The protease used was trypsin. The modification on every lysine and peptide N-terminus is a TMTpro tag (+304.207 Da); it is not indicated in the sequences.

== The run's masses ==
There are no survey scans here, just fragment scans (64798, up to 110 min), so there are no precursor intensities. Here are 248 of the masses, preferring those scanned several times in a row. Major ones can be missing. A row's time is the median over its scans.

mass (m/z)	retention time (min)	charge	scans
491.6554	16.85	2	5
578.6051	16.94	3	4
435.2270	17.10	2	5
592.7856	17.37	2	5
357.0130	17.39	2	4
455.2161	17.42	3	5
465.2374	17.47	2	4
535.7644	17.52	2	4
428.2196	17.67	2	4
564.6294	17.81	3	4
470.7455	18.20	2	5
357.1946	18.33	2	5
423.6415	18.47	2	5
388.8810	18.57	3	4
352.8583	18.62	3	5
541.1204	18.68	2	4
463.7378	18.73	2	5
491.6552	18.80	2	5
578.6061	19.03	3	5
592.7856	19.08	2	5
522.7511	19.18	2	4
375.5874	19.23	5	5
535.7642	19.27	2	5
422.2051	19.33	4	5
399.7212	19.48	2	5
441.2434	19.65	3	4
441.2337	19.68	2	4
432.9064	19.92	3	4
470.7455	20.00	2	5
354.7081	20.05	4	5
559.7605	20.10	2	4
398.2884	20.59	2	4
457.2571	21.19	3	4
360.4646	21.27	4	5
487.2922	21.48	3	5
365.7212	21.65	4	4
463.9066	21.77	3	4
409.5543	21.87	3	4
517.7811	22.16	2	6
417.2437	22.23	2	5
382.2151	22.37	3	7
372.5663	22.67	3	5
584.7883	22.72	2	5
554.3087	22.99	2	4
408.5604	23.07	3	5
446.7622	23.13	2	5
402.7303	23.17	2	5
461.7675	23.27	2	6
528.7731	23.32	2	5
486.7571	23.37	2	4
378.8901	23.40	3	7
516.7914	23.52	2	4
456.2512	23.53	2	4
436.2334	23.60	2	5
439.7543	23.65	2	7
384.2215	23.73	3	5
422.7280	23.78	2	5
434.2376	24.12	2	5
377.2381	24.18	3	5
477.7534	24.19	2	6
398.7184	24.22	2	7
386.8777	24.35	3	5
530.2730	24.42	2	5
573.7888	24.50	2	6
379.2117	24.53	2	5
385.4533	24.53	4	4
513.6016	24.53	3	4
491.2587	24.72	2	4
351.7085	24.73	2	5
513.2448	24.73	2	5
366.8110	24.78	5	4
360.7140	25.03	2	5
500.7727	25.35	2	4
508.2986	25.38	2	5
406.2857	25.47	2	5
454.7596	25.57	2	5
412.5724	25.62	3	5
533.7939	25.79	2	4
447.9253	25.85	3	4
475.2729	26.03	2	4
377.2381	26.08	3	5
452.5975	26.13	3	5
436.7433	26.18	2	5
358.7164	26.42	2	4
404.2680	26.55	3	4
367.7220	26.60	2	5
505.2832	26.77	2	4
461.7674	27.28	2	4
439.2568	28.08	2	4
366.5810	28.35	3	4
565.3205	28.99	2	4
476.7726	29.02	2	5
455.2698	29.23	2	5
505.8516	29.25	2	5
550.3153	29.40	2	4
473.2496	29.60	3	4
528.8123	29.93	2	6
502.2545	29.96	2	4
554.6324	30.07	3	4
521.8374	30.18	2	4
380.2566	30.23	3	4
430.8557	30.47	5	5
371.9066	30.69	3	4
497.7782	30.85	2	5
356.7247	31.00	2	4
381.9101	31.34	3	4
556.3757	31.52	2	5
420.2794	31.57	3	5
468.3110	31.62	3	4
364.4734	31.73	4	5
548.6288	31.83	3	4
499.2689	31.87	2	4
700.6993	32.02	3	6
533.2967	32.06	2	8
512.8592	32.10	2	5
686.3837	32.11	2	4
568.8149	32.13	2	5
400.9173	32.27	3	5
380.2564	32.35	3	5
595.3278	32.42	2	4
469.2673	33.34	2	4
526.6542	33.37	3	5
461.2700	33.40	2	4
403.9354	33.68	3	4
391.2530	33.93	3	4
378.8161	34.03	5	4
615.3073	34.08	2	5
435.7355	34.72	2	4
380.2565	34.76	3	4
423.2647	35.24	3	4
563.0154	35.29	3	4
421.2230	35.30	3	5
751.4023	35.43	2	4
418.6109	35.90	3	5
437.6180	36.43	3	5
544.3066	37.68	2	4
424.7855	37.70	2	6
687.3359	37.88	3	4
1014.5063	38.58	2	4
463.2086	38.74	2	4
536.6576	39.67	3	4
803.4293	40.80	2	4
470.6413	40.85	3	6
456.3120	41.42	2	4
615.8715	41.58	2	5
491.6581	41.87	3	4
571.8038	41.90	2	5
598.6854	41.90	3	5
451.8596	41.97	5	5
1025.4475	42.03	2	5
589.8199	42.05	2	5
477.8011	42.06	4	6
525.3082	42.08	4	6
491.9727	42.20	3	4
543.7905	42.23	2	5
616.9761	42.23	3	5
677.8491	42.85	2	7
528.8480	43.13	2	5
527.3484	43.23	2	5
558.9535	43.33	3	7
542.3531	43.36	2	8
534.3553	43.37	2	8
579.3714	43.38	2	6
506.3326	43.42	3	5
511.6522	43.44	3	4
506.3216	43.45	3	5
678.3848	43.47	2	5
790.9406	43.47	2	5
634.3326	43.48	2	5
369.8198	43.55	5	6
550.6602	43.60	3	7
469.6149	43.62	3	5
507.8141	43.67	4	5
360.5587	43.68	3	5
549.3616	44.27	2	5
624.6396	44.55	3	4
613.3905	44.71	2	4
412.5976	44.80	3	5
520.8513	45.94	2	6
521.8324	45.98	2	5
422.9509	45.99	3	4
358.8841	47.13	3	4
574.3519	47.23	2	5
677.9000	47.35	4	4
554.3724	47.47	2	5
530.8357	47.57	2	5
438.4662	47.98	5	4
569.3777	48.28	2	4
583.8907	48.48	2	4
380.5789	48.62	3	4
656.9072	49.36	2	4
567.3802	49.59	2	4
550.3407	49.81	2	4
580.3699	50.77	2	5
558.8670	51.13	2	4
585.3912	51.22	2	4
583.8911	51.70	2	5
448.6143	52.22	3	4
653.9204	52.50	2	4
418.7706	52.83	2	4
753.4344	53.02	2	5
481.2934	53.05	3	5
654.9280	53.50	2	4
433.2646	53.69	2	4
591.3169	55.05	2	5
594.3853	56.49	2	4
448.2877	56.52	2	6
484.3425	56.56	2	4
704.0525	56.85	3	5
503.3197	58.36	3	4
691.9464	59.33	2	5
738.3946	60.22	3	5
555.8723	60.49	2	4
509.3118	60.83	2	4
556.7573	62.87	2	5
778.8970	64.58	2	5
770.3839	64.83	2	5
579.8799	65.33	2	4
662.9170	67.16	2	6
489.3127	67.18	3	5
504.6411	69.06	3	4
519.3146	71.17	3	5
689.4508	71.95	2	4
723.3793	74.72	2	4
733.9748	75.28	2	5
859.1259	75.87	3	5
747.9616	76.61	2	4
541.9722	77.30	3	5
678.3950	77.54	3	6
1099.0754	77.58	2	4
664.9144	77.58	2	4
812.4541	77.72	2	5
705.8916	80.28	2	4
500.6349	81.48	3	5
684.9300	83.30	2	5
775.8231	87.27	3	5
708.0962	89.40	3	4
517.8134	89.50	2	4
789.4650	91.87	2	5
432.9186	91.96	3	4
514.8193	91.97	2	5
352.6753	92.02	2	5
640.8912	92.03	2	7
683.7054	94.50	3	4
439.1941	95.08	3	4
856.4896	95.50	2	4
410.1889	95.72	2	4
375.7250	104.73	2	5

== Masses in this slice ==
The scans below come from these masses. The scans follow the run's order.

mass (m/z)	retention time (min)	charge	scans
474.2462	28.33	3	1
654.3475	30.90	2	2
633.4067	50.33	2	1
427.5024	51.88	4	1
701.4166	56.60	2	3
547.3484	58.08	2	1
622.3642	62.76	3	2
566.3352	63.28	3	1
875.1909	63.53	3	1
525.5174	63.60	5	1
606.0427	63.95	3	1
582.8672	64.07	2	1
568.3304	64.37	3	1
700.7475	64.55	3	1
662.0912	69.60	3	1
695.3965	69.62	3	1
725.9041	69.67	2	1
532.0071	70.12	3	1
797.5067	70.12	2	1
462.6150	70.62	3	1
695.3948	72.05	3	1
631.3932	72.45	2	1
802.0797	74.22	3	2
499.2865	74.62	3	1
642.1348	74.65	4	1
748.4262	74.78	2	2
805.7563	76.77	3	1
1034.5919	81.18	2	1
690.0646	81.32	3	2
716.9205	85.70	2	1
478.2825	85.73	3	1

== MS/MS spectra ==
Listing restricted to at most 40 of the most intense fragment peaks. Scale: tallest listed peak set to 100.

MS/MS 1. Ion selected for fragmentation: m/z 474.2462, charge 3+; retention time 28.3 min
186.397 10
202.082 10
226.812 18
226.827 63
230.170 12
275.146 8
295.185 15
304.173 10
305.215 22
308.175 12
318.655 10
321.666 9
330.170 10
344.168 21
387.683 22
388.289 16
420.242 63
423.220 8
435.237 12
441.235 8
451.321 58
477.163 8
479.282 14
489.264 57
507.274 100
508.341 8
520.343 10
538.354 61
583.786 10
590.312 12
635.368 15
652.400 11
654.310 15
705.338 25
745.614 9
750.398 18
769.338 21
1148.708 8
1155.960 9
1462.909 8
Identified fragments:
* 451.321 = y1 +K
* 538.354 = y2 +S
* 652.400 = y3 +N
* 420.242 = b1 +D
* 507.274 = b2 +S
* 654.310 = b3 +M[Oxidation]
* 769.338 = b4 +D
* 520.343 = y2-H2O
* 635.368 = y3-NH3
* 750.398 = y4-NH3
* 489.264 = b2-H2O
* 590.312 = b3-CH4SO
* 705.338 = b4-CH4SO
* 479.282 = a2
* 202.082 = internal NS
* 305.215 = whole tag
Best hit: DSM[Oxidation]DNSK, probability 99%

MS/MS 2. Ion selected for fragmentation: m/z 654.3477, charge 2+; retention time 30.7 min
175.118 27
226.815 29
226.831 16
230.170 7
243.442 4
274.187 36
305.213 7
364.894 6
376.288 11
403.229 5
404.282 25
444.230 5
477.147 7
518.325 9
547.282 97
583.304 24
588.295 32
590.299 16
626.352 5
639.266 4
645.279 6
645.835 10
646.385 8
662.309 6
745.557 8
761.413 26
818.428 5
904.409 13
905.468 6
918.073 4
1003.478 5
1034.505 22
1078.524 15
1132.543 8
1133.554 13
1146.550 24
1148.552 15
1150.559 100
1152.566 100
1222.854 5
Identified fragments:
* 175.118 = y1 +R
* 274.187 = y2 +V
* 403.229 = y3 +E
* 547.282 = y5 +GS
* 662.309 = y6 +D
* 904.409 = y8 +NQ
* 404.282 = b1 +V
* 518.325 = b2 +N
* 646.385 = b3 +Q
* 761.413 = b4 +D
* 818.428 = b5 +G
* 905.468 = b6 +S
* 1034.505 = b7 +E
* 645.279 = y6-NH3
* 376.288 = a1
* 645.835 = p-NH3^2
* 305.213 = whole tag
Best hit: VNQDGSEVR, probability 99%

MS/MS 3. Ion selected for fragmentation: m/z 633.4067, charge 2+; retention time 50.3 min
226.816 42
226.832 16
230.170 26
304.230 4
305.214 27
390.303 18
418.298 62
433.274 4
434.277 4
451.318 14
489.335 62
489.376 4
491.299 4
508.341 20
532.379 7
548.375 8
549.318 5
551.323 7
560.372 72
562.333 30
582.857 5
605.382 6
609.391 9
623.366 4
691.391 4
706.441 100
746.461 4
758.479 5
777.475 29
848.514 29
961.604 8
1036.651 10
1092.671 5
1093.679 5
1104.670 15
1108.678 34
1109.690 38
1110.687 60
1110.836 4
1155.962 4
Identified fragments:
* 451.318 = y1 +K
* 508.341 = y2 +G
* 609.391 = y3 +T
* 706.441 = y4 +P
* 777.475 = y5 +A
* 848.514 = y6 +A
* 418.298 = b1 +L
* 489.335 = b2 +A
* 560.372 = b3 +A
* 758.479 = b5 +PT
* 390.303 = a1
* 532.379 = a3
* 305.214 = whole tag
Best hit: LAAPTGK, probability 99%

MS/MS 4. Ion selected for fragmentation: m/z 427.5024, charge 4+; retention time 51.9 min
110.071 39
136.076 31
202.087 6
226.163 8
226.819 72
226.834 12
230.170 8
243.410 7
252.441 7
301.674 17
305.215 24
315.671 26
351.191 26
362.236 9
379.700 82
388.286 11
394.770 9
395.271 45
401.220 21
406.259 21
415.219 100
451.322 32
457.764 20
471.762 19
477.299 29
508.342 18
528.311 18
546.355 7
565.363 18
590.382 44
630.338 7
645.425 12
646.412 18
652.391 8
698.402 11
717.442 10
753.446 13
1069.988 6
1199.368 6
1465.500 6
Identified fragments:
* 451.322 = y1 +K
* 226.163 = y1^2
* 508.342 = y2 +G
* 565.363 = y3 +G
* 652.391 = y4 +S
* 630.338 = b3 +MGH
* 315.671 = b3^2
* 351.191 = b4^2 +A
* 379.700 = b5^2 +G
* 415.219 = b6^2 +A
* 471.762 = b7^2 +I
* 528.311 = b8^2 +I
* 110.071 = imm. H
* 305.215 = whole tag
Best hit: MGHAGAIISGGK, probability 99%

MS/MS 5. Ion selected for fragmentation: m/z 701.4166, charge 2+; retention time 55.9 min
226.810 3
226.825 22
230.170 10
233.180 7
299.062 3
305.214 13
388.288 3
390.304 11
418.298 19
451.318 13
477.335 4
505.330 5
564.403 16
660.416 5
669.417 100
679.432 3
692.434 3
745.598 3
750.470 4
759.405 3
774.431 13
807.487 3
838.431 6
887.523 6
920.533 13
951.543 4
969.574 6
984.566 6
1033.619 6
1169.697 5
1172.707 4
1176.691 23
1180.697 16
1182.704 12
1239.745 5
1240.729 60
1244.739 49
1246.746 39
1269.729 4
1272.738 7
Identified fragments:
* 451.318 = y1 +K
* 564.403 = y2 +L
* 679.432 = y3 +D
* 750.470 = y4 +A
* 418.298 = b1 +I
* 505.330 = b2 +S
* 838.431 = b5 +M[Oxidation]AD
* 920.533 = y6-CH4SO
* 774.431 = b5-CH4SO
* 390.304 = a1
* 477.335 = a2
* 669.417 = p-CH4SO^2
* 305.214 = whole tag
Best hit: ISM[Oxidation]ADLK, probability 99%

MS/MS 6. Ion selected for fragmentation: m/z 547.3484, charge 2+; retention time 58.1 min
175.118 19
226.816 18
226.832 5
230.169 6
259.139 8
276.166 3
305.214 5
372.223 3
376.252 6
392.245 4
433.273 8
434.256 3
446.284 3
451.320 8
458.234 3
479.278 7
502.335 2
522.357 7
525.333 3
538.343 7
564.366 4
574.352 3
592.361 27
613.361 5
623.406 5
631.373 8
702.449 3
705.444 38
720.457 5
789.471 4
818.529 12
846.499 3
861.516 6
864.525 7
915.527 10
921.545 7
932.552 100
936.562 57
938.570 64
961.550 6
Identified fragments:
* 175.118 = y1 +R
* 276.166 = y2 +T
* 502.335 = y4 +LL
* 702.449 = y6 +SL
* 392.245 = b1 +S
* 479.278 = b2 +S
* 592.361 = b3 +L
* 705.444 = b4 +L
* 818.529 = b5 +L
* 259.139 = y2-NH3
* 372.223 = y3-NH3
* 574.352 = b3-H2O
* 564.366 = a3
* 538.343 = p-H2O^2
* 305.214 = whole tag
Best hit: SSLLLTR, probability 99%

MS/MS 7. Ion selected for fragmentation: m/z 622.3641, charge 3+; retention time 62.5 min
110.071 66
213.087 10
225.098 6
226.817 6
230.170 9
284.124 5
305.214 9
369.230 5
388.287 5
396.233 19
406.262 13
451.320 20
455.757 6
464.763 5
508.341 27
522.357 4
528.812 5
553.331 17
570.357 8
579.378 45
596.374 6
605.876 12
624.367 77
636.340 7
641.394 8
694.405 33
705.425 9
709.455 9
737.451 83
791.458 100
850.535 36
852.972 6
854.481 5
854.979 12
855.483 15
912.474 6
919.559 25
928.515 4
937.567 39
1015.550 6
Identified fragments:
* 451.320 = y1 +K
* 508.341 = y2 +G
* 579.378 = y3 +A
* 694.405 = y4 +D
* 791.458 = y5 +P
* 396.233 = y5^2
* 928.515 = y6 +H
* 464.763 = y6^2
* 1015.550 = y7 +S
* 406.262 = b1 +T
* 553.331 = b2 +F
* 624.367 = b3 +A
* 737.451 = b4 +I
* 850.535 = b5 +I
* 937.567 = b6 +S
* 455.757 = y6-H2O^2
* 919.559 = b6-H2O
* 528.812 = b7-H2O^2
* 596.374 = a3
* 709.455 = a4
* 213.087 = internal PD
* 225.098 = internal SH
* 284.124 = internal PDA
* 110.071 = imm. H
* 305.214 = whole tag
Best hit: TFAIISHPDAGK, probability 99%

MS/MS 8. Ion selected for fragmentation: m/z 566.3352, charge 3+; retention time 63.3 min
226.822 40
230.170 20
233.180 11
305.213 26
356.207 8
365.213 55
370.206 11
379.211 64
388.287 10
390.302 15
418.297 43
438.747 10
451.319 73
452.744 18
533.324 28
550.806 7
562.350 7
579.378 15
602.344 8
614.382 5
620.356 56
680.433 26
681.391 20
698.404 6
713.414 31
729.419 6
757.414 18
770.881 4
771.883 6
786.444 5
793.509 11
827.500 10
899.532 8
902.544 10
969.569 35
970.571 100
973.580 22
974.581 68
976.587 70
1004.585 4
Identified fragments:
* 451.319 = y1 +K
* 579.378 = y2 +Q
* 793.509 = y4 +LT
* 418.297 = b1 +L
* 533.324 = b2 +D
* 620.356 = b3 +S
* 757.414 = b4 +H
* 379.211 = b4^2
* 452.744 = b5^2 +F
* 562.350 = y2-NH3
* 602.344 = b3-H2O
* 370.206 = b4-H2O^2
* 550.806 = b7-H2O^2
* 390.302 = a1
* 729.419 = a4
* 305.213 = whole tag
Best hit: LDSHFLTQK, probability 99%

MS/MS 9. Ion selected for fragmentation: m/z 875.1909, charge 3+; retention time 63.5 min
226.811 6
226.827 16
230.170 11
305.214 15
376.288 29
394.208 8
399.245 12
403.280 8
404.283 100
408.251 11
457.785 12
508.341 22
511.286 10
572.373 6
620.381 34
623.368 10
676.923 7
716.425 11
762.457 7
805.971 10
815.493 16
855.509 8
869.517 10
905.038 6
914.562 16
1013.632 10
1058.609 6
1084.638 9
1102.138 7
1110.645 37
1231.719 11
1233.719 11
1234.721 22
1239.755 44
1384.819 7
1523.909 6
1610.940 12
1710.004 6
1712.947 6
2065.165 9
Identified fragments:
* 508.341 = y2 +GK
* 623.368 = y3 +D
* 1239.755 = y6 +PSK
* 620.381 = y6^2
* 676.923 = y7^2 +L
* 1523.909 = y9 +GN
* 762.457 = y9^2
* 1610.940 = y10 +S
* 805.971 = y10^2
* 1710.004 = y11 +V
* 855.509 = y11^2
* 905.038 = y12^2 +V
* 1110.645 = y17^2
* 404.283 = b1 +V
* 572.373 = b3 +PA
* 716.425 = b5 +GS
* 815.493 = b6 +V
* 914.562 = b7 +V
* 1013.632 = b8 +V
* 1384.819 = b12
* 1058.609 = b16^2
* 1102.138 = y17-NH3^2
* 376.288 = a1
* 869.517 = p-NH3^3
* 511.286 = internal PAGSVV
* 305.214 = whole tag
Best hit: VPAGSVVVSGNLPSKDGK, probability 99%

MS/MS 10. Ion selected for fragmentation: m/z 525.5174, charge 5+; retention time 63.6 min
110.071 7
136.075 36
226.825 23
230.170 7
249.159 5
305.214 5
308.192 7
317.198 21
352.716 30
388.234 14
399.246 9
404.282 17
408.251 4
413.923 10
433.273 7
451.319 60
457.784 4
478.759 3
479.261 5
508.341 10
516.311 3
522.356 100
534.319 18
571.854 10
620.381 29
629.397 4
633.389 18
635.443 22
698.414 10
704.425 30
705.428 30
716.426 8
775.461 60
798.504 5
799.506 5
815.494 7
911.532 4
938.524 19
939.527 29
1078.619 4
Same neutral mass as scan 9, in a different charge state and at about the same time. Shared peaks include scan 9's b1, b5, b6, y2 and y6^2.
Identified fragments:
* 451.319 = y1 +K
* 508.341 = y2 +G
* 571.854 = y5^2 +SKD
* 620.381 = y6^2 +P
* 413.923 = y6^3
* 404.282 = b1 +V
* 629.397 = b4 +PAG
* 716.426 = b5 +S
* 815.494 = b6 +V
* 698.414 = b5-H2O
* 1078.619 = b17-NH3^2
* 305.214 = whole tag
Best hit: VPAGSVVVSGNLPSKDGK, probability 90%
Apparently also in the isolation window: QTVAAYIAK/3 at m/z 524.99, with y2 522.356, b2 534.319, b3 633.389, y3 635.443, b4 704.425, b5 775.461, y4 798.504, b6 938.524

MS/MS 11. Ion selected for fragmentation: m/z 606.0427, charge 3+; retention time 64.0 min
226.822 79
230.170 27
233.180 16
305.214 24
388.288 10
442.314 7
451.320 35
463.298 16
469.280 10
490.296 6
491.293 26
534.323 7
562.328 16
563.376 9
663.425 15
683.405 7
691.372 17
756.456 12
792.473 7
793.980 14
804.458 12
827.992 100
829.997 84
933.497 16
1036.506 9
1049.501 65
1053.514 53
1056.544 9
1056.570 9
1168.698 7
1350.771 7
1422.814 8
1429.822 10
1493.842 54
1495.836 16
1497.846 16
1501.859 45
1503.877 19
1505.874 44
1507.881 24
Identified fragments:
* 451.320 = y1 +K
* 442.314 = y2^2 +K
* 563.376 = y4^2 +LE
* 663.425 = y6^2 +AE
* 491.293 = b1 +W
* 562.328 = b2 +A
* 691.372 = b3 +E
* 804.458 = b4 +L
* 933.497 = b5 +E
* 683.405 = b6^2 +K
* 463.298 = a1
* 305.214 = whole tag
Best hit: WAELEKK, probability 99%

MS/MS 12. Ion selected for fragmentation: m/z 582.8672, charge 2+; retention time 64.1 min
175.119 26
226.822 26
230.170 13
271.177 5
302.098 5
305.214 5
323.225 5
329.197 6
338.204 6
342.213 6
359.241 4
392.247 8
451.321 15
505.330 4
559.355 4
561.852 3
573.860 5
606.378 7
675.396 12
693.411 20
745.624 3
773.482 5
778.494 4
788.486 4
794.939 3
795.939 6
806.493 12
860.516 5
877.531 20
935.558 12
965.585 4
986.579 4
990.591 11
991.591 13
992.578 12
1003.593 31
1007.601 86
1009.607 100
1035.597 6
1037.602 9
Identified fragments:
* 175.119 = y1 +R
* 359.241 = y3 +AL
* 559.355 = y5 +SI
* 773.482 = y7 +LT
* 392.247 = b1 +S
* 505.330 = b2 +L
* 606.378 = b3 +T
* 693.411 = b4 +S
* 806.493 = b5 +I
* 877.531 = b6 +A
* 271.177 = y2-NH3
* 342.213 = y3-NH3
* 675.396 = b4-H2O
* 788.486 = b5-H2O
* 778.494 = a5
* 573.860 = p-H2O^2
* 305.214 = whole tag
Best hit: SLTSIALR, probability 99%

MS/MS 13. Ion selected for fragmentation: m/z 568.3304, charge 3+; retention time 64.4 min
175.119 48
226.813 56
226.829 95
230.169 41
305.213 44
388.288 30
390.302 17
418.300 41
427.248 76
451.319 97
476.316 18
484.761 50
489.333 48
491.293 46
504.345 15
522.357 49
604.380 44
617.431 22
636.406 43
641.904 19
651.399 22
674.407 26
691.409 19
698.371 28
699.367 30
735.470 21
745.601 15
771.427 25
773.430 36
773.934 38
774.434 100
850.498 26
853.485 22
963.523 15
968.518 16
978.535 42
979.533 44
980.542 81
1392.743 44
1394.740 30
Identified fragments:
* 175.119 = y1 +R
* 853.485 = y4 +KMD
* 427.248 = y4^2
* 968.518 = y5 +N[Deamidated]
* 484.761 = y5^2
* 418.300 = b1 +I
* 489.333 = b2 +A
* 636.406 = b3 +F
* 735.470 = b4 +V
* 850.498 = b5 +N[Deamidated]
* 641.904 = b6^2 +K
* 390.302 = a1
* 305.213 = whole tag
Best hit: IAFVN[Deamidated]KMDR, probability 99%

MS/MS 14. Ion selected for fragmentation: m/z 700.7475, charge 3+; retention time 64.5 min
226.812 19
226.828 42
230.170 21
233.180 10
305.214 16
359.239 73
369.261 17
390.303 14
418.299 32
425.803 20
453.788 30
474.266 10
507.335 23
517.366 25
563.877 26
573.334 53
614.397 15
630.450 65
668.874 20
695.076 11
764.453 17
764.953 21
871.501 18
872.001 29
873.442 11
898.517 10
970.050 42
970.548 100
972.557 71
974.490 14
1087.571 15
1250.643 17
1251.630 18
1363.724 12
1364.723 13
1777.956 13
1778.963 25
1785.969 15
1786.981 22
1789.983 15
Identified fragments:
* 359.239 = y3 +AIR
* 474.266 = y4 +D
* 573.334 = y5 +V
* 873.442 = y8 +QGD
* 974.490 = y9 +T
* 1087.571 = y10 +L
* 1250.643 = y11 +Y
* 1363.724 = y12 +I
* 369.261 = b1^2 +K
* 425.803 = b2^2 +I
* 507.335 = b3^2 +Y
* 563.877 = b4^2 +L
* 614.397 = b5^2 +T
* 764.453 = b8^2 +QGD
* 871.501 = b10^2 +VD
* 695.076 = p-NH3^3
* 305.214 = whole tag
* 764.953 = b8^2 isotope
* 872.001 = b10^2 isotope
* 1364.723 = y12 isotope
Best hit: KIYLTQGDVDAIR, probability 99%

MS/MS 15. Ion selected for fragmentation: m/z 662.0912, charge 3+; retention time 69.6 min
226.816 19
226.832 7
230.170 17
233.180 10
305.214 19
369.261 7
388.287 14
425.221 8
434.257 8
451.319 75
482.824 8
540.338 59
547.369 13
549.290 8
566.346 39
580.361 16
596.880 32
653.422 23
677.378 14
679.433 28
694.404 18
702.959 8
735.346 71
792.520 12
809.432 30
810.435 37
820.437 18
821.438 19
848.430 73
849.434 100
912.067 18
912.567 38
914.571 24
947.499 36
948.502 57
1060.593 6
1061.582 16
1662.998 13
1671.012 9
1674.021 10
Identified fragments:
* 451.319 = y1 +K
* 580.361 = y2 +E
* 679.433 = y3 +V
* 792.520 = y4 +I
* 369.261 = b1^2 +K
* 482.824 = b3^2 +LN
* 540.338 = b4^2 +D
* 596.880 = b5^2 +L
* 653.422 = b6^2 +I
* 702.959 = b7^2 +V
* 305.214 = whole tag
Best hit: KLNDLIVEK, probability 99%
Apparently also in the isolation window: EEDGIVLIDQDK/3 at m/z 661.37, with y2 566.346, y3 694.404, b4 735.346, y4 809.432, b5 848.430, b6 947.499

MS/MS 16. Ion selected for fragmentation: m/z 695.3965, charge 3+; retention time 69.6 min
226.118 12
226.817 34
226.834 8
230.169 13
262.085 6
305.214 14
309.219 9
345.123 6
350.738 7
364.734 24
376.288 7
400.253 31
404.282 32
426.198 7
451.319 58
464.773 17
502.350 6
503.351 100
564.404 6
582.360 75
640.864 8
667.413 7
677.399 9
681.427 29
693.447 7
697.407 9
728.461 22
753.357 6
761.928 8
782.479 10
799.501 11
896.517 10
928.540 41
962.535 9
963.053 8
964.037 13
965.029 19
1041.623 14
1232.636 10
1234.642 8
Identified fragments:
* 451.319 = y1 +K
* 582.360 = y2 +M
* 681.427 = y3 +V
* 782.479 = y4 +T
* 896.517 = y5 +N
* 404.282 = b1 +V
* 503.351 = b2 +V
* 728.461 = b4 +PQ
* 799.501 = b5 +A
* 928.540 = b6 +E
* 1041.623 = b7 +L
* 376.288 = a1
* 226.118 = internal PQ
* 262.085 = internal M[Oxidation]N
* 426.198 = internal PQAE
* 305.214 = whole tag
Best hit: VVPQAELM[Oxidation]NTVMK, probability 99%

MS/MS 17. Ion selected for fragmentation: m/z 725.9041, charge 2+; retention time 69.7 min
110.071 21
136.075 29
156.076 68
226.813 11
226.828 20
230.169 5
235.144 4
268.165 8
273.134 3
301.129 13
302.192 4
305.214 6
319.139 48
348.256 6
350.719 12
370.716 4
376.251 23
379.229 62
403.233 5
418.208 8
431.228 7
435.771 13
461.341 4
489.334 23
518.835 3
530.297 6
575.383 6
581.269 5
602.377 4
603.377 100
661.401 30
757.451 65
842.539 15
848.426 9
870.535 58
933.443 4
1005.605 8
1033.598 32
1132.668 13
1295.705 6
Identified fragments:
* 156.076 = y1 +H
* 319.139 = y2 +Y
* 418.208 = y3 +V
* 581.269 = y4 +Y
* 848.426 = y7 +PGL
* 376.251 = b1 +A
* 489.334 = b2 +L
* 603.377 = b3 +N
* 757.451 = b5 +PG
* 870.535 = b6 +L
* 1033.598 = b7 +Y
* 1132.668 = b8 +V
* 301.129 = y2-H2O
* 348.256 = a1
* 461.341 = a2
* 575.383 = a3
* 842.539 = a6
* 1005.605 = a7
* 268.165 = internal PGL
* 431.228 = internal PGLY
* 530.297 = internal PGLYV
* 110.071 = imm. H
* 136.075 = imm. Y
* 305.214 = whole tag
Best hit: ALNPGLYVYH, probability 99%

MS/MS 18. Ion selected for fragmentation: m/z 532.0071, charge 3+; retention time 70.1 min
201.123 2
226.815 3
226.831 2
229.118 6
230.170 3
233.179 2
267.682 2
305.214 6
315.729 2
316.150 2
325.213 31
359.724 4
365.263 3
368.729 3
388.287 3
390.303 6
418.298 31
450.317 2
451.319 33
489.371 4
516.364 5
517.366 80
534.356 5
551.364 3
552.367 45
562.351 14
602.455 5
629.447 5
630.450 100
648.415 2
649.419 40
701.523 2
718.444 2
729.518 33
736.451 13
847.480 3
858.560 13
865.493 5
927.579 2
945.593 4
Identified fragments:
* 451.319 = y1 +K
* 552.367 = y2 +T
* 649.419 = y3 +P
* 325.213 = y3^2
* 736.451 = y4 +S
* 368.729 = y4^2
* 865.493 = y5 +E
* 418.298 = b1 +L
* 517.366 = b2 +V
* 630.450 = b3 +I
* 729.518 = b4 +V
* 858.560 = b5 +E
* 945.593 = b6 +S
* 534.356 = y2-H2O
* 267.682 = y2-H2O^2
* 718.444 = y4-H2O
* 359.724 = y4-H2O^2
* 847.480 = y5-H2O
* 927.579 = b6-H2O
* 390.303 = a1
* 489.371 = a2
* 602.455 = a3
* 701.523 = a4
* 201.123 = internal VE-CO
* 229.118 = internal VE
* 316.150 = internal VES
* 305.214 = whole tag
Best hit: LVIVESPTK, probability 99%

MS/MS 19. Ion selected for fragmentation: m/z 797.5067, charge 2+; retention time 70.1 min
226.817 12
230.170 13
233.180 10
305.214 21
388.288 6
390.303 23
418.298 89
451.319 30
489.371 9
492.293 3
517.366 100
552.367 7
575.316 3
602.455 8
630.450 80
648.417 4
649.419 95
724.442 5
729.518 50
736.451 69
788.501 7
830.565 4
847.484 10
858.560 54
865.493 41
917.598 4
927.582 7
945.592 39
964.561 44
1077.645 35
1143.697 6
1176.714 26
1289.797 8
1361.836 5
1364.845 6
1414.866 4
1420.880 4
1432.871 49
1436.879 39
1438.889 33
The same neutral mass as scan 18, at another charge and at about the same time. The peaks in common include that scan's b4, b5, b6, y1, y2, y3, y4 and y5.
Identified fragments:
* 451.319 = y1 +K
* 552.367 = y2 +T
* 649.419 = y3 +P
* 736.451 = y4 +S
* 865.493 = y5 +E
* 964.561 = y6 +V
* 1077.645 = y7 +I
* 1176.714 = y8 +V
* 418.298 = b1 +L
* 517.366 = b2 +V
* 630.450 = b3 +I
* 729.518 = b4 +V
* 858.560 = b5 +E
* 945.592 = b6 +S
* 1143.697 = b8 +PT
* 847.484 = y5-H2O
* 927.582 = b6-H2O
* 390.303 = a1
* 489.371 = a2
* 602.455 = a3
* 830.565 = a5
* 917.598 = a6
* 788.501 = p-H2O^2
* 305.214 = whole tag
Best hit: LVIVESPTK, probability 99%

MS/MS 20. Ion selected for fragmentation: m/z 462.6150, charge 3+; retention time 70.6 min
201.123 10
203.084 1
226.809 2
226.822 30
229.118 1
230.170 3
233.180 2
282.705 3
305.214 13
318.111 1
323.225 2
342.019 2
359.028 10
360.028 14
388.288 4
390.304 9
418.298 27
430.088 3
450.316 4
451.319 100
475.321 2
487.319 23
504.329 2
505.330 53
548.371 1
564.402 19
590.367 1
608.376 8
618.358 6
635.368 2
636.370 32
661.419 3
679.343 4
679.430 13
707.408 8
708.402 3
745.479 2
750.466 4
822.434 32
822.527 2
Against scan 5, this peptide measures about 16.00 Da lighter. Shared peaks include scan 5's b1, b2, y1, y2, y3 and y4. Moved by the same mass: that scan's b5 to 822.434.
Identified fragments:
* 451.319 = y1 +K
* 564.402 = y2 +L
* 282.705 = y2^2
* 679.430 = y3 +D
* 750.466 = y4 +A
* 418.298 = b1 +I
* 505.330 = b2 +S
* 636.370 = b3 +M
* 707.408 = b4 +A
* 822.434 = b5 +D
* 661.419 = y3-H2O
* 487.319 = b2-H2O
* 618.358 = b3-H2O
* 390.304 = a1
* 608.376 = a3
* 201.123 = internal DL-CO
* 203.084 = internal MA
* 229.118 = internal DL
* 318.111 = internal MAD
* 305.214 = whole tag
Best hit: ISMADLK, probability 99%

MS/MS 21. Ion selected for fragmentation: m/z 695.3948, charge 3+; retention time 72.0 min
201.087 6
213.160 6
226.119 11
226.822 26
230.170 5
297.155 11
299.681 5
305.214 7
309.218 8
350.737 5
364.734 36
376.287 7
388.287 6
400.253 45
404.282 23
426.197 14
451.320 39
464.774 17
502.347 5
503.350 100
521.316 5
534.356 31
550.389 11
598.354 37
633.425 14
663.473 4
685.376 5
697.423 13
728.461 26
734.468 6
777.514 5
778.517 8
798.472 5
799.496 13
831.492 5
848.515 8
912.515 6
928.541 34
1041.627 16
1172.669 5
Same precursor as scan 16, but 2 min later. A modification may sit on another residue here, which would move the fragments between the two sites. Shared peaks include scan 16's b1, b2, b4, b5, b6, b7 and y1.
Identified fragments:
* 451.320 = y1 +K
* 598.354 = y2 +M[Oxidation]
* 299.681 = y2^2
* 697.423 = y3 +V
* 798.472 = y4 +T
* 912.515 = y5 +N
* 404.282 = b1 +V
* 503.350 = b2 +V
* 728.461 = b4 +PQ
* 799.496 = b5 +A
* 928.541 = b6 +E
* 1041.627 = b7 +L
* 1172.669 = b8 +M
* 534.356 = y2-CH4SO
* 633.425 = y3-CH4SO
* 734.468 = y4-CH4SO
* 848.515 = y5-CH4SO
* 376.287 = a1
* 201.087 = internal AE
* 226.119 = internal PQ
* 297.155 = internal PQA
* 426.197 = internal PQAE
* 305.214 = whole tag
Best hit: VVPQAELMNTVM[Oxidation]K, probability 99%

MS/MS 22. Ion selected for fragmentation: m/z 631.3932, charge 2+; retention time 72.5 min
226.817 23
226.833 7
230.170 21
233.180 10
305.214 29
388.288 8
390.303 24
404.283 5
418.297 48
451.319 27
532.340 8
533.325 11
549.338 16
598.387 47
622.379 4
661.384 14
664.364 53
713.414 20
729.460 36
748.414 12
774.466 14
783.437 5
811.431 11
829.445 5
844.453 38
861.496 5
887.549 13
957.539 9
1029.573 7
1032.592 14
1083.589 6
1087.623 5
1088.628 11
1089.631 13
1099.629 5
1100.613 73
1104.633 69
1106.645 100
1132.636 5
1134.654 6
Identified fragments:
* 729.460 = y6
* 418.297 = b1 +I
* 533.325 = b2 +D
* 661.384 = b3 +Q
* 774.466 = b4 +L
* 887.549 = b5 +L
* 390.303 = a1
* 305.214 = whole tag
Best hit: IDQLLVTR, probability 90% / LDQLLVTR, probability 5%

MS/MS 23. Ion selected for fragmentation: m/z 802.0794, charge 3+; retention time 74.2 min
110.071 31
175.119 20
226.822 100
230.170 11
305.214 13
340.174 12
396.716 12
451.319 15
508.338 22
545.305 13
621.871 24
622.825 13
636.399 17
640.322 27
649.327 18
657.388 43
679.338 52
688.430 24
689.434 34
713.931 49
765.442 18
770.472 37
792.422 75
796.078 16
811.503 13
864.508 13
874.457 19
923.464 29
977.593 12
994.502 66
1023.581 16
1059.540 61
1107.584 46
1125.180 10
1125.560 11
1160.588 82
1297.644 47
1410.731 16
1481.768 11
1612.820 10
Identified fragments:
* 175.119 = y1 +R
* 545.305 = y4 +QIE
* 874.457 = y7 +SLE
* 1059.540 = y9 +GQ
* 1160.588 = y10 +T
* 1297.644 = y11 +H
* 649.327 = y11^2
* 1410.731 = y12 +L
* 1481.768 = y13 +A
* 1612.820 = y14 +M
* 679.338 = b3 +MNE
* 792.422 = b4 +L
* 923.464 = b5 +M
* 994.502 = b6 +A
* 1107.584 = b7 +L
* 622.825 = b8^2 +H
* 640.322 = y11-H2O^2
* 796.078 = p-H2O^3
* 110.071 = imm. H
* 305.214 = whole tag
Best hit: MNELMALHTGQSLEQIER, probability 99%

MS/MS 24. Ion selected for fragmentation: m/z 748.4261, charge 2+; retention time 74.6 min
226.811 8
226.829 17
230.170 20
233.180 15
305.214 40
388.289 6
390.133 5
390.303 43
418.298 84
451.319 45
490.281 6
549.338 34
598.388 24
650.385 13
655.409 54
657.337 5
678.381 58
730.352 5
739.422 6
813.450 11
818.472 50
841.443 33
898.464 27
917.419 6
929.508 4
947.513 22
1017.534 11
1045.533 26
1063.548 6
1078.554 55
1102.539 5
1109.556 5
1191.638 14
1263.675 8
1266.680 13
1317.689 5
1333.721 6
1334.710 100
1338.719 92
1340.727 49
Identified fragments:
* 451.319 = y1 +K
* 598.388 = y2 +F
* 655.409 = y3 +G
* 818.472 = y4 +Y
* 947.513 = y5 +E
* 1078.554 = y6 +M
* 418.298 = b1 +I
* 549.338 = b2 +M
* 678.381 = b3 +E
* 841.443 = b4 +Y
* 898.464 = b5 +G
* 1045.533 = b6 +F
* 929.508 = y5-H2O
* 390.303 = a1
* 650.385 = a3
* 813.450 = a4
* 1017.534 = a6
* 739.422 = p-H2O^2
* 305.214 = whole tag
Best hit: IMEYGFK, probability 99%

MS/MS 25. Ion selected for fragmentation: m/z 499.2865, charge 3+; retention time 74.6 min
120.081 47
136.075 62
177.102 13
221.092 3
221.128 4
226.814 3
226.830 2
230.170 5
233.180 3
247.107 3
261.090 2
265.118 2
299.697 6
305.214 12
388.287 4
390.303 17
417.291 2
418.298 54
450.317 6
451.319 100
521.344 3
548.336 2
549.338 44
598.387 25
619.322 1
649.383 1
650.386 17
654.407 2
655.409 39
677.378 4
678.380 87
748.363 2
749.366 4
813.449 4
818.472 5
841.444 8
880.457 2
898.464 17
The same neutral mass as scan 24, in a different charge state and at about the same time. Shared peaks include scan 24's b2, b3, b4, b5, y1, y2, y3 and y4.
Identified fragments:
* 451.319 = y1 +K
* 598.387 = y2 +F
* 299.697 = y2^2
* 655.409 = y3 +G
* 818.472 = y4 +Y
* 418.298 = b1 +I
* 549.338 = b2 +M
* 678.380 = b3 +E
* 841.444 = b4 +Y
* 898.464 = b5 +G
* 880.457 = b5-H2O
* 390.303 = a1
* 521.344 = a2
* 650.386 = a3
* 813.449 = a4
* 221.092 = internal YG
* 261.090 = internal ME
* 120.081 = imm. F
* 136.075 = imm. Y
* 305.214 = whole tag
Best hit: IMEYGFK, probability 99%

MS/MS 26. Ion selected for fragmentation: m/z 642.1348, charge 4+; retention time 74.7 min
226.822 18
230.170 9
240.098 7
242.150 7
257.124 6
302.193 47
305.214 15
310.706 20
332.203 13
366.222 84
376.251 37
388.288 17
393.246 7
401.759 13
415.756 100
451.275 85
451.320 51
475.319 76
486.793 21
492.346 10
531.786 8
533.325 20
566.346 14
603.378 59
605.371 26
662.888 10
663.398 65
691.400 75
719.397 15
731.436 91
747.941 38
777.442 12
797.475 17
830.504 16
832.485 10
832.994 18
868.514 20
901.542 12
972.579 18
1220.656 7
Identified fragments:
* 451.320 = y1 +K
* 566.346 = y2 +D
* 663.398 = y3 +P
* 332.203 = y3^2
* 777.442 = y4 +N
* 605.371 = y5^2 +K
* 662.888 = y6^2 +D
* 691.400 = y7^2 +G
* 747.941 = y8^2 +L
* 797.475 = y9^2 +V
* 832.994 = y10^2 +A
* 868.514 = y11^2 +A
* 376.251 = b1 +A
* 475.319 = b2 +V
* 603.378 = b3 +Q
* 731.436 = b4 +Q
* 830.504 = b5 +V
* 901.542 = b6 +A
* 972.579 = b7 +A
* 242.150 = internal VAA
* 257.124 = internal QQ
* 719.397 = internal GDKN
* 305.214 = whole tag
Best hit: AVQQVAAVLGDKNPDK, probability 99%

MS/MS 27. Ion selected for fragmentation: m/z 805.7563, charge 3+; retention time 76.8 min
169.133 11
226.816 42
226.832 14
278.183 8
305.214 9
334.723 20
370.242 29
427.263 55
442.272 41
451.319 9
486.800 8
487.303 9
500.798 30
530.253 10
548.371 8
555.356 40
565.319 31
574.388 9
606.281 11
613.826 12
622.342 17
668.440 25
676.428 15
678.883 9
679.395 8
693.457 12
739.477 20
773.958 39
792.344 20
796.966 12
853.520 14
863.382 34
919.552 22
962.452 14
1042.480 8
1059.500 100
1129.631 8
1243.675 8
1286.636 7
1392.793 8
Identified fragments:
* 606.281 = y4
* 792.344 = y6 +GE
* 863.382 = y7 +A
* 962.452 = y8 +V
* 1059.500 = y9 +P
* 530.253 = y9^2
* 1286.636 = y11 +NL
* 442.272 = b1 +H
* 555.356 = b2 +I
* 278.183 = b2^2
* 668.440 = b3 +L
* 334.723 = b3^2
* 739.477 = b4 +A
* 370.242 = b4^2
* 853.520 = b5 +N
* 427.263 = b5^2
* 500.798 = b6^2 +F
* 1129.631 = b7 +E
* 565.319 = b7^2
* 1243.675 = b8 +N
* 622.342 = b8^2
* 678.883 = b9^2 +L
* 1042.480 = y9-NH3
* 613.826 = b8-NH3^2
* 305.214 = whole tag
Best hit: HILANFENLPVAGEYMHR, probability 99%

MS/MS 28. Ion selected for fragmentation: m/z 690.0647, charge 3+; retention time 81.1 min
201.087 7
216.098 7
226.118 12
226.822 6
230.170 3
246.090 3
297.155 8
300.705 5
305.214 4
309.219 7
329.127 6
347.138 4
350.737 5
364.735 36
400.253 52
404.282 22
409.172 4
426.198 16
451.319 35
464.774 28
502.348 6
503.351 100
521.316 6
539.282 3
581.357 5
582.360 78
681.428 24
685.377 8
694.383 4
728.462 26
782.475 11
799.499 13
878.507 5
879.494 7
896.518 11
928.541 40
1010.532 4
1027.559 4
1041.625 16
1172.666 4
Relative to scan 21, the neutral mass is about 15.99 Da lighter. Shared peaks include scan 21's b1, b2, b4, b5, b6, b7, b8 and y1. Moved by the same mass: scan 21's y2 to 582.360, y3 to 681.428, y4 to 782.475, y5 to 896.518.
Identified fragments:
* 451.319 = y1 +K
* 582.360 = y2 +M
* 681.428 = y3 +V
* 782.475 = y4 +T
* 896.518 = y5 +N
* 1027.559 = y6 +M
* 404.282 = b1 +V
* 503.351 = b2 +V
* 728.462 = b4 +PQ
* 799.499 = b5 +A
* 928.541 = b6 +E
* 1041.625 = b7 +L
* 1172.666 = b8 +M
* 878.507 = y5-H2O
* 879.494 = y5-NH3
* 1010.532 = y6-NH3
* 201.087 = internal AE
* 216.098 = internal NT
* 226.118 = internal PQ
* 246.090 = internal MN
* 297.155 = internal PQA
* 329.127 = internal MNT-H2O
* 347.138 = internal MNT
* 426.198 = internal PQAE
* 539.282 = internal PQAEL
* 305.214 = whole tag
Best hit: VVPQAELMNTVMK, probability 99%

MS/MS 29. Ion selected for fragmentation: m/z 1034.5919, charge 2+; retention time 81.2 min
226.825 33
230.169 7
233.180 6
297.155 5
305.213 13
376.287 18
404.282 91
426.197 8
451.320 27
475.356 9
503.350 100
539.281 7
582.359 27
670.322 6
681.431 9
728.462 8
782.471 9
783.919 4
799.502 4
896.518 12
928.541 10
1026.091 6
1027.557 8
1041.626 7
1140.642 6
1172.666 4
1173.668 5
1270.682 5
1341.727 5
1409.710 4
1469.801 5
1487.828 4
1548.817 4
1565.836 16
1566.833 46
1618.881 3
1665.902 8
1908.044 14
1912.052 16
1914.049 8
The same neutral mass as scan 28, in a different charge state and at about the same time. Recurring here: that scan's b7, b8, y1, y2, y3, y4, y5 and y6.
Identified fragments:
* 451.320 = y1 +K
* 582.359 = y2 +M
* 681.431 = y3 +V
* 782.471 = y4 +T
* 896.518 = y5 +N
* 1027.557 = y6 +M
* 1140.642 = y7 +L
* 1565.836 = y11
* 404.282 = b1 +V
* 503.350 = b2 +V
* 728.462 = b4 +PQ
* 799.502 = b5 +A
* 928.541 = b6 +E
* 1041.626 = b7 +L
* 1172.666 = b8 +M
* 1548.817 = y11-NH3
* 1469.801 = b11-NH3
* 376.287 = a1
* 475.356 = a2
* 297.155 = internal PQA
* 426.197 = internal PQAE
* 539.281 = internal PQAEL
* 670.322 = internal PQAELM
* 305.213 = whole tag
* 1173.668 = b8 isotope
Best hit: VVPQAELMNTVMK, probability 99%

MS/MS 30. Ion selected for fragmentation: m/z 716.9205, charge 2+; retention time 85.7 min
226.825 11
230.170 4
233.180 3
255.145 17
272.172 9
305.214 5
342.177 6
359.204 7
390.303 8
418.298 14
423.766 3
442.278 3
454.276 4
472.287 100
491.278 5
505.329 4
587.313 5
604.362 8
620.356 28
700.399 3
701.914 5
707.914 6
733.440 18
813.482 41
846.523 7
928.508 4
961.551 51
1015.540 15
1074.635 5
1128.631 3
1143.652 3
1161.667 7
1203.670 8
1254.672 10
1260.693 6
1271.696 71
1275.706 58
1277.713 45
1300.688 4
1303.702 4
Identified fragments:
* 272.172 = y2 +PR
* 359.204 = y3 +S
* 472.287 = y4 +L
* 587.313 = y5 +D
* 700.399 = y6 +L
* 813.482 = y7 +L
* 928.508 = y8 +D
* 1015.540 = y9 +S
* 418.298 = b1 +L
* 505.329 = b2 +S
* 620.356 = b3 +D
* 733.440 = b4 +L
* 846.523 = b5 +L
* 961.551 = b6 +D
* 1074.635 = b7 +L
* 1161.667 = b8 +S
* 255.145 = y2-NH3
* 342.177 = y3-NH3
* 454.276 = y4-H2O
* 1143.652 = b8-H2O
* 390.303 = a1
* 707.914 = p-H2O^2
* 305.214 = whole tag
Best hit: LSDLLDLSPR, probability 99%

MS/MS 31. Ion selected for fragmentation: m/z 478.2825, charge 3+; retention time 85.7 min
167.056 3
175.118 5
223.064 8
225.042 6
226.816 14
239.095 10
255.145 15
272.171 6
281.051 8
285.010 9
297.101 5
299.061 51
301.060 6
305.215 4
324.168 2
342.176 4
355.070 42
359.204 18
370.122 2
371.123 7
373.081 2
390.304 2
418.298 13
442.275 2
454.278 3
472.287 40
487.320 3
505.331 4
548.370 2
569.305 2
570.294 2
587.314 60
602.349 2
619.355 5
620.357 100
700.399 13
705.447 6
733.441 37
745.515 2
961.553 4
The same neutral mass as scan 30, in a different charge state and at about the same time. Recurring here: scan 30's b3, b4, b6, y2, y3, y4, y5 and y6.
Identified fragments:
* 175.118 = y1 +R
* 272.171 = y2 +P
* 359.204 = y3 +S
* 472.287 = y4 +L
* 587.314 = y5 +D
* 700.399 = y6 +L
* 418.298 = b1 +L
* 505.331 = b2 +S
* 620.357 = b3 +D
* 733.441 = b4 +L
* 961.553 = b6 +LD
* 255.145 = y2-NH3
* 342.176 = y3-NH3
* 454.278 = y4-H2O
* 569.305 = y5-H2O
* 487.320 = b2-H2O
* 602.349 = b3-H2O
* 390.304 = a1
* 705.447 = a4
* 305.215 = whole tag
Best hit: LSDLLDLSPR, probability 99%

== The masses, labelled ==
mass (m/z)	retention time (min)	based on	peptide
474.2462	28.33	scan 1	DSM[Oxidation]DNSK
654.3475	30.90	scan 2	VNQDGSEVR
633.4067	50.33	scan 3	LAAPTGK
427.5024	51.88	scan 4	MGHAGAIISGGK
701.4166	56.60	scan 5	ISM[Oxidation]ADLK
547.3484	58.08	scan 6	SSLLLTR
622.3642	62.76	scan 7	TFAIISHPDAGK
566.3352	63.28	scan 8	LDSHFLTQK
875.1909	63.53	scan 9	VPAGSVVVSGNLPSKDGK
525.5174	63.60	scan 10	VPAGSVVVSGNLPSKDGK
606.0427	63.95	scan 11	WAELEKK
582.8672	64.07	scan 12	SLTSIALR
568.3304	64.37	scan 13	IAFVN[Deamidated]KMDR
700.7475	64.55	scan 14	KIYLTQGDVDAIR
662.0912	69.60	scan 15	KLNDLIVEK
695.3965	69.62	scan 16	VVPQAELM[Oxidation]NTVMK
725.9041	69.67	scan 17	ALNPGLYVYH
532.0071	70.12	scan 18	LVIVESPTK
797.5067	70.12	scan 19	LVIVESPTK
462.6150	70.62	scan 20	ISMADLK
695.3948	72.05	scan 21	VVPQAELMNTVM[Oxidation]K
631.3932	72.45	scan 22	IDQLLVTR
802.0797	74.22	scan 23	MNELMALHTGQSLEQIER
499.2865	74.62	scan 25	IMEYGFK
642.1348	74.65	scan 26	AVQQVAAVLGDKNPDK
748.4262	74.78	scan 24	IMEYGFK
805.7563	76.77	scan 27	HILANFENLPVAGEYMHR
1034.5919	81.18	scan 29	VVPQAELMNTVMK
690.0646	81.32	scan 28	VVPQAELMNTVMK
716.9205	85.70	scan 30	LSDLLDLSPR
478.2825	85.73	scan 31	LSDLLDLSPR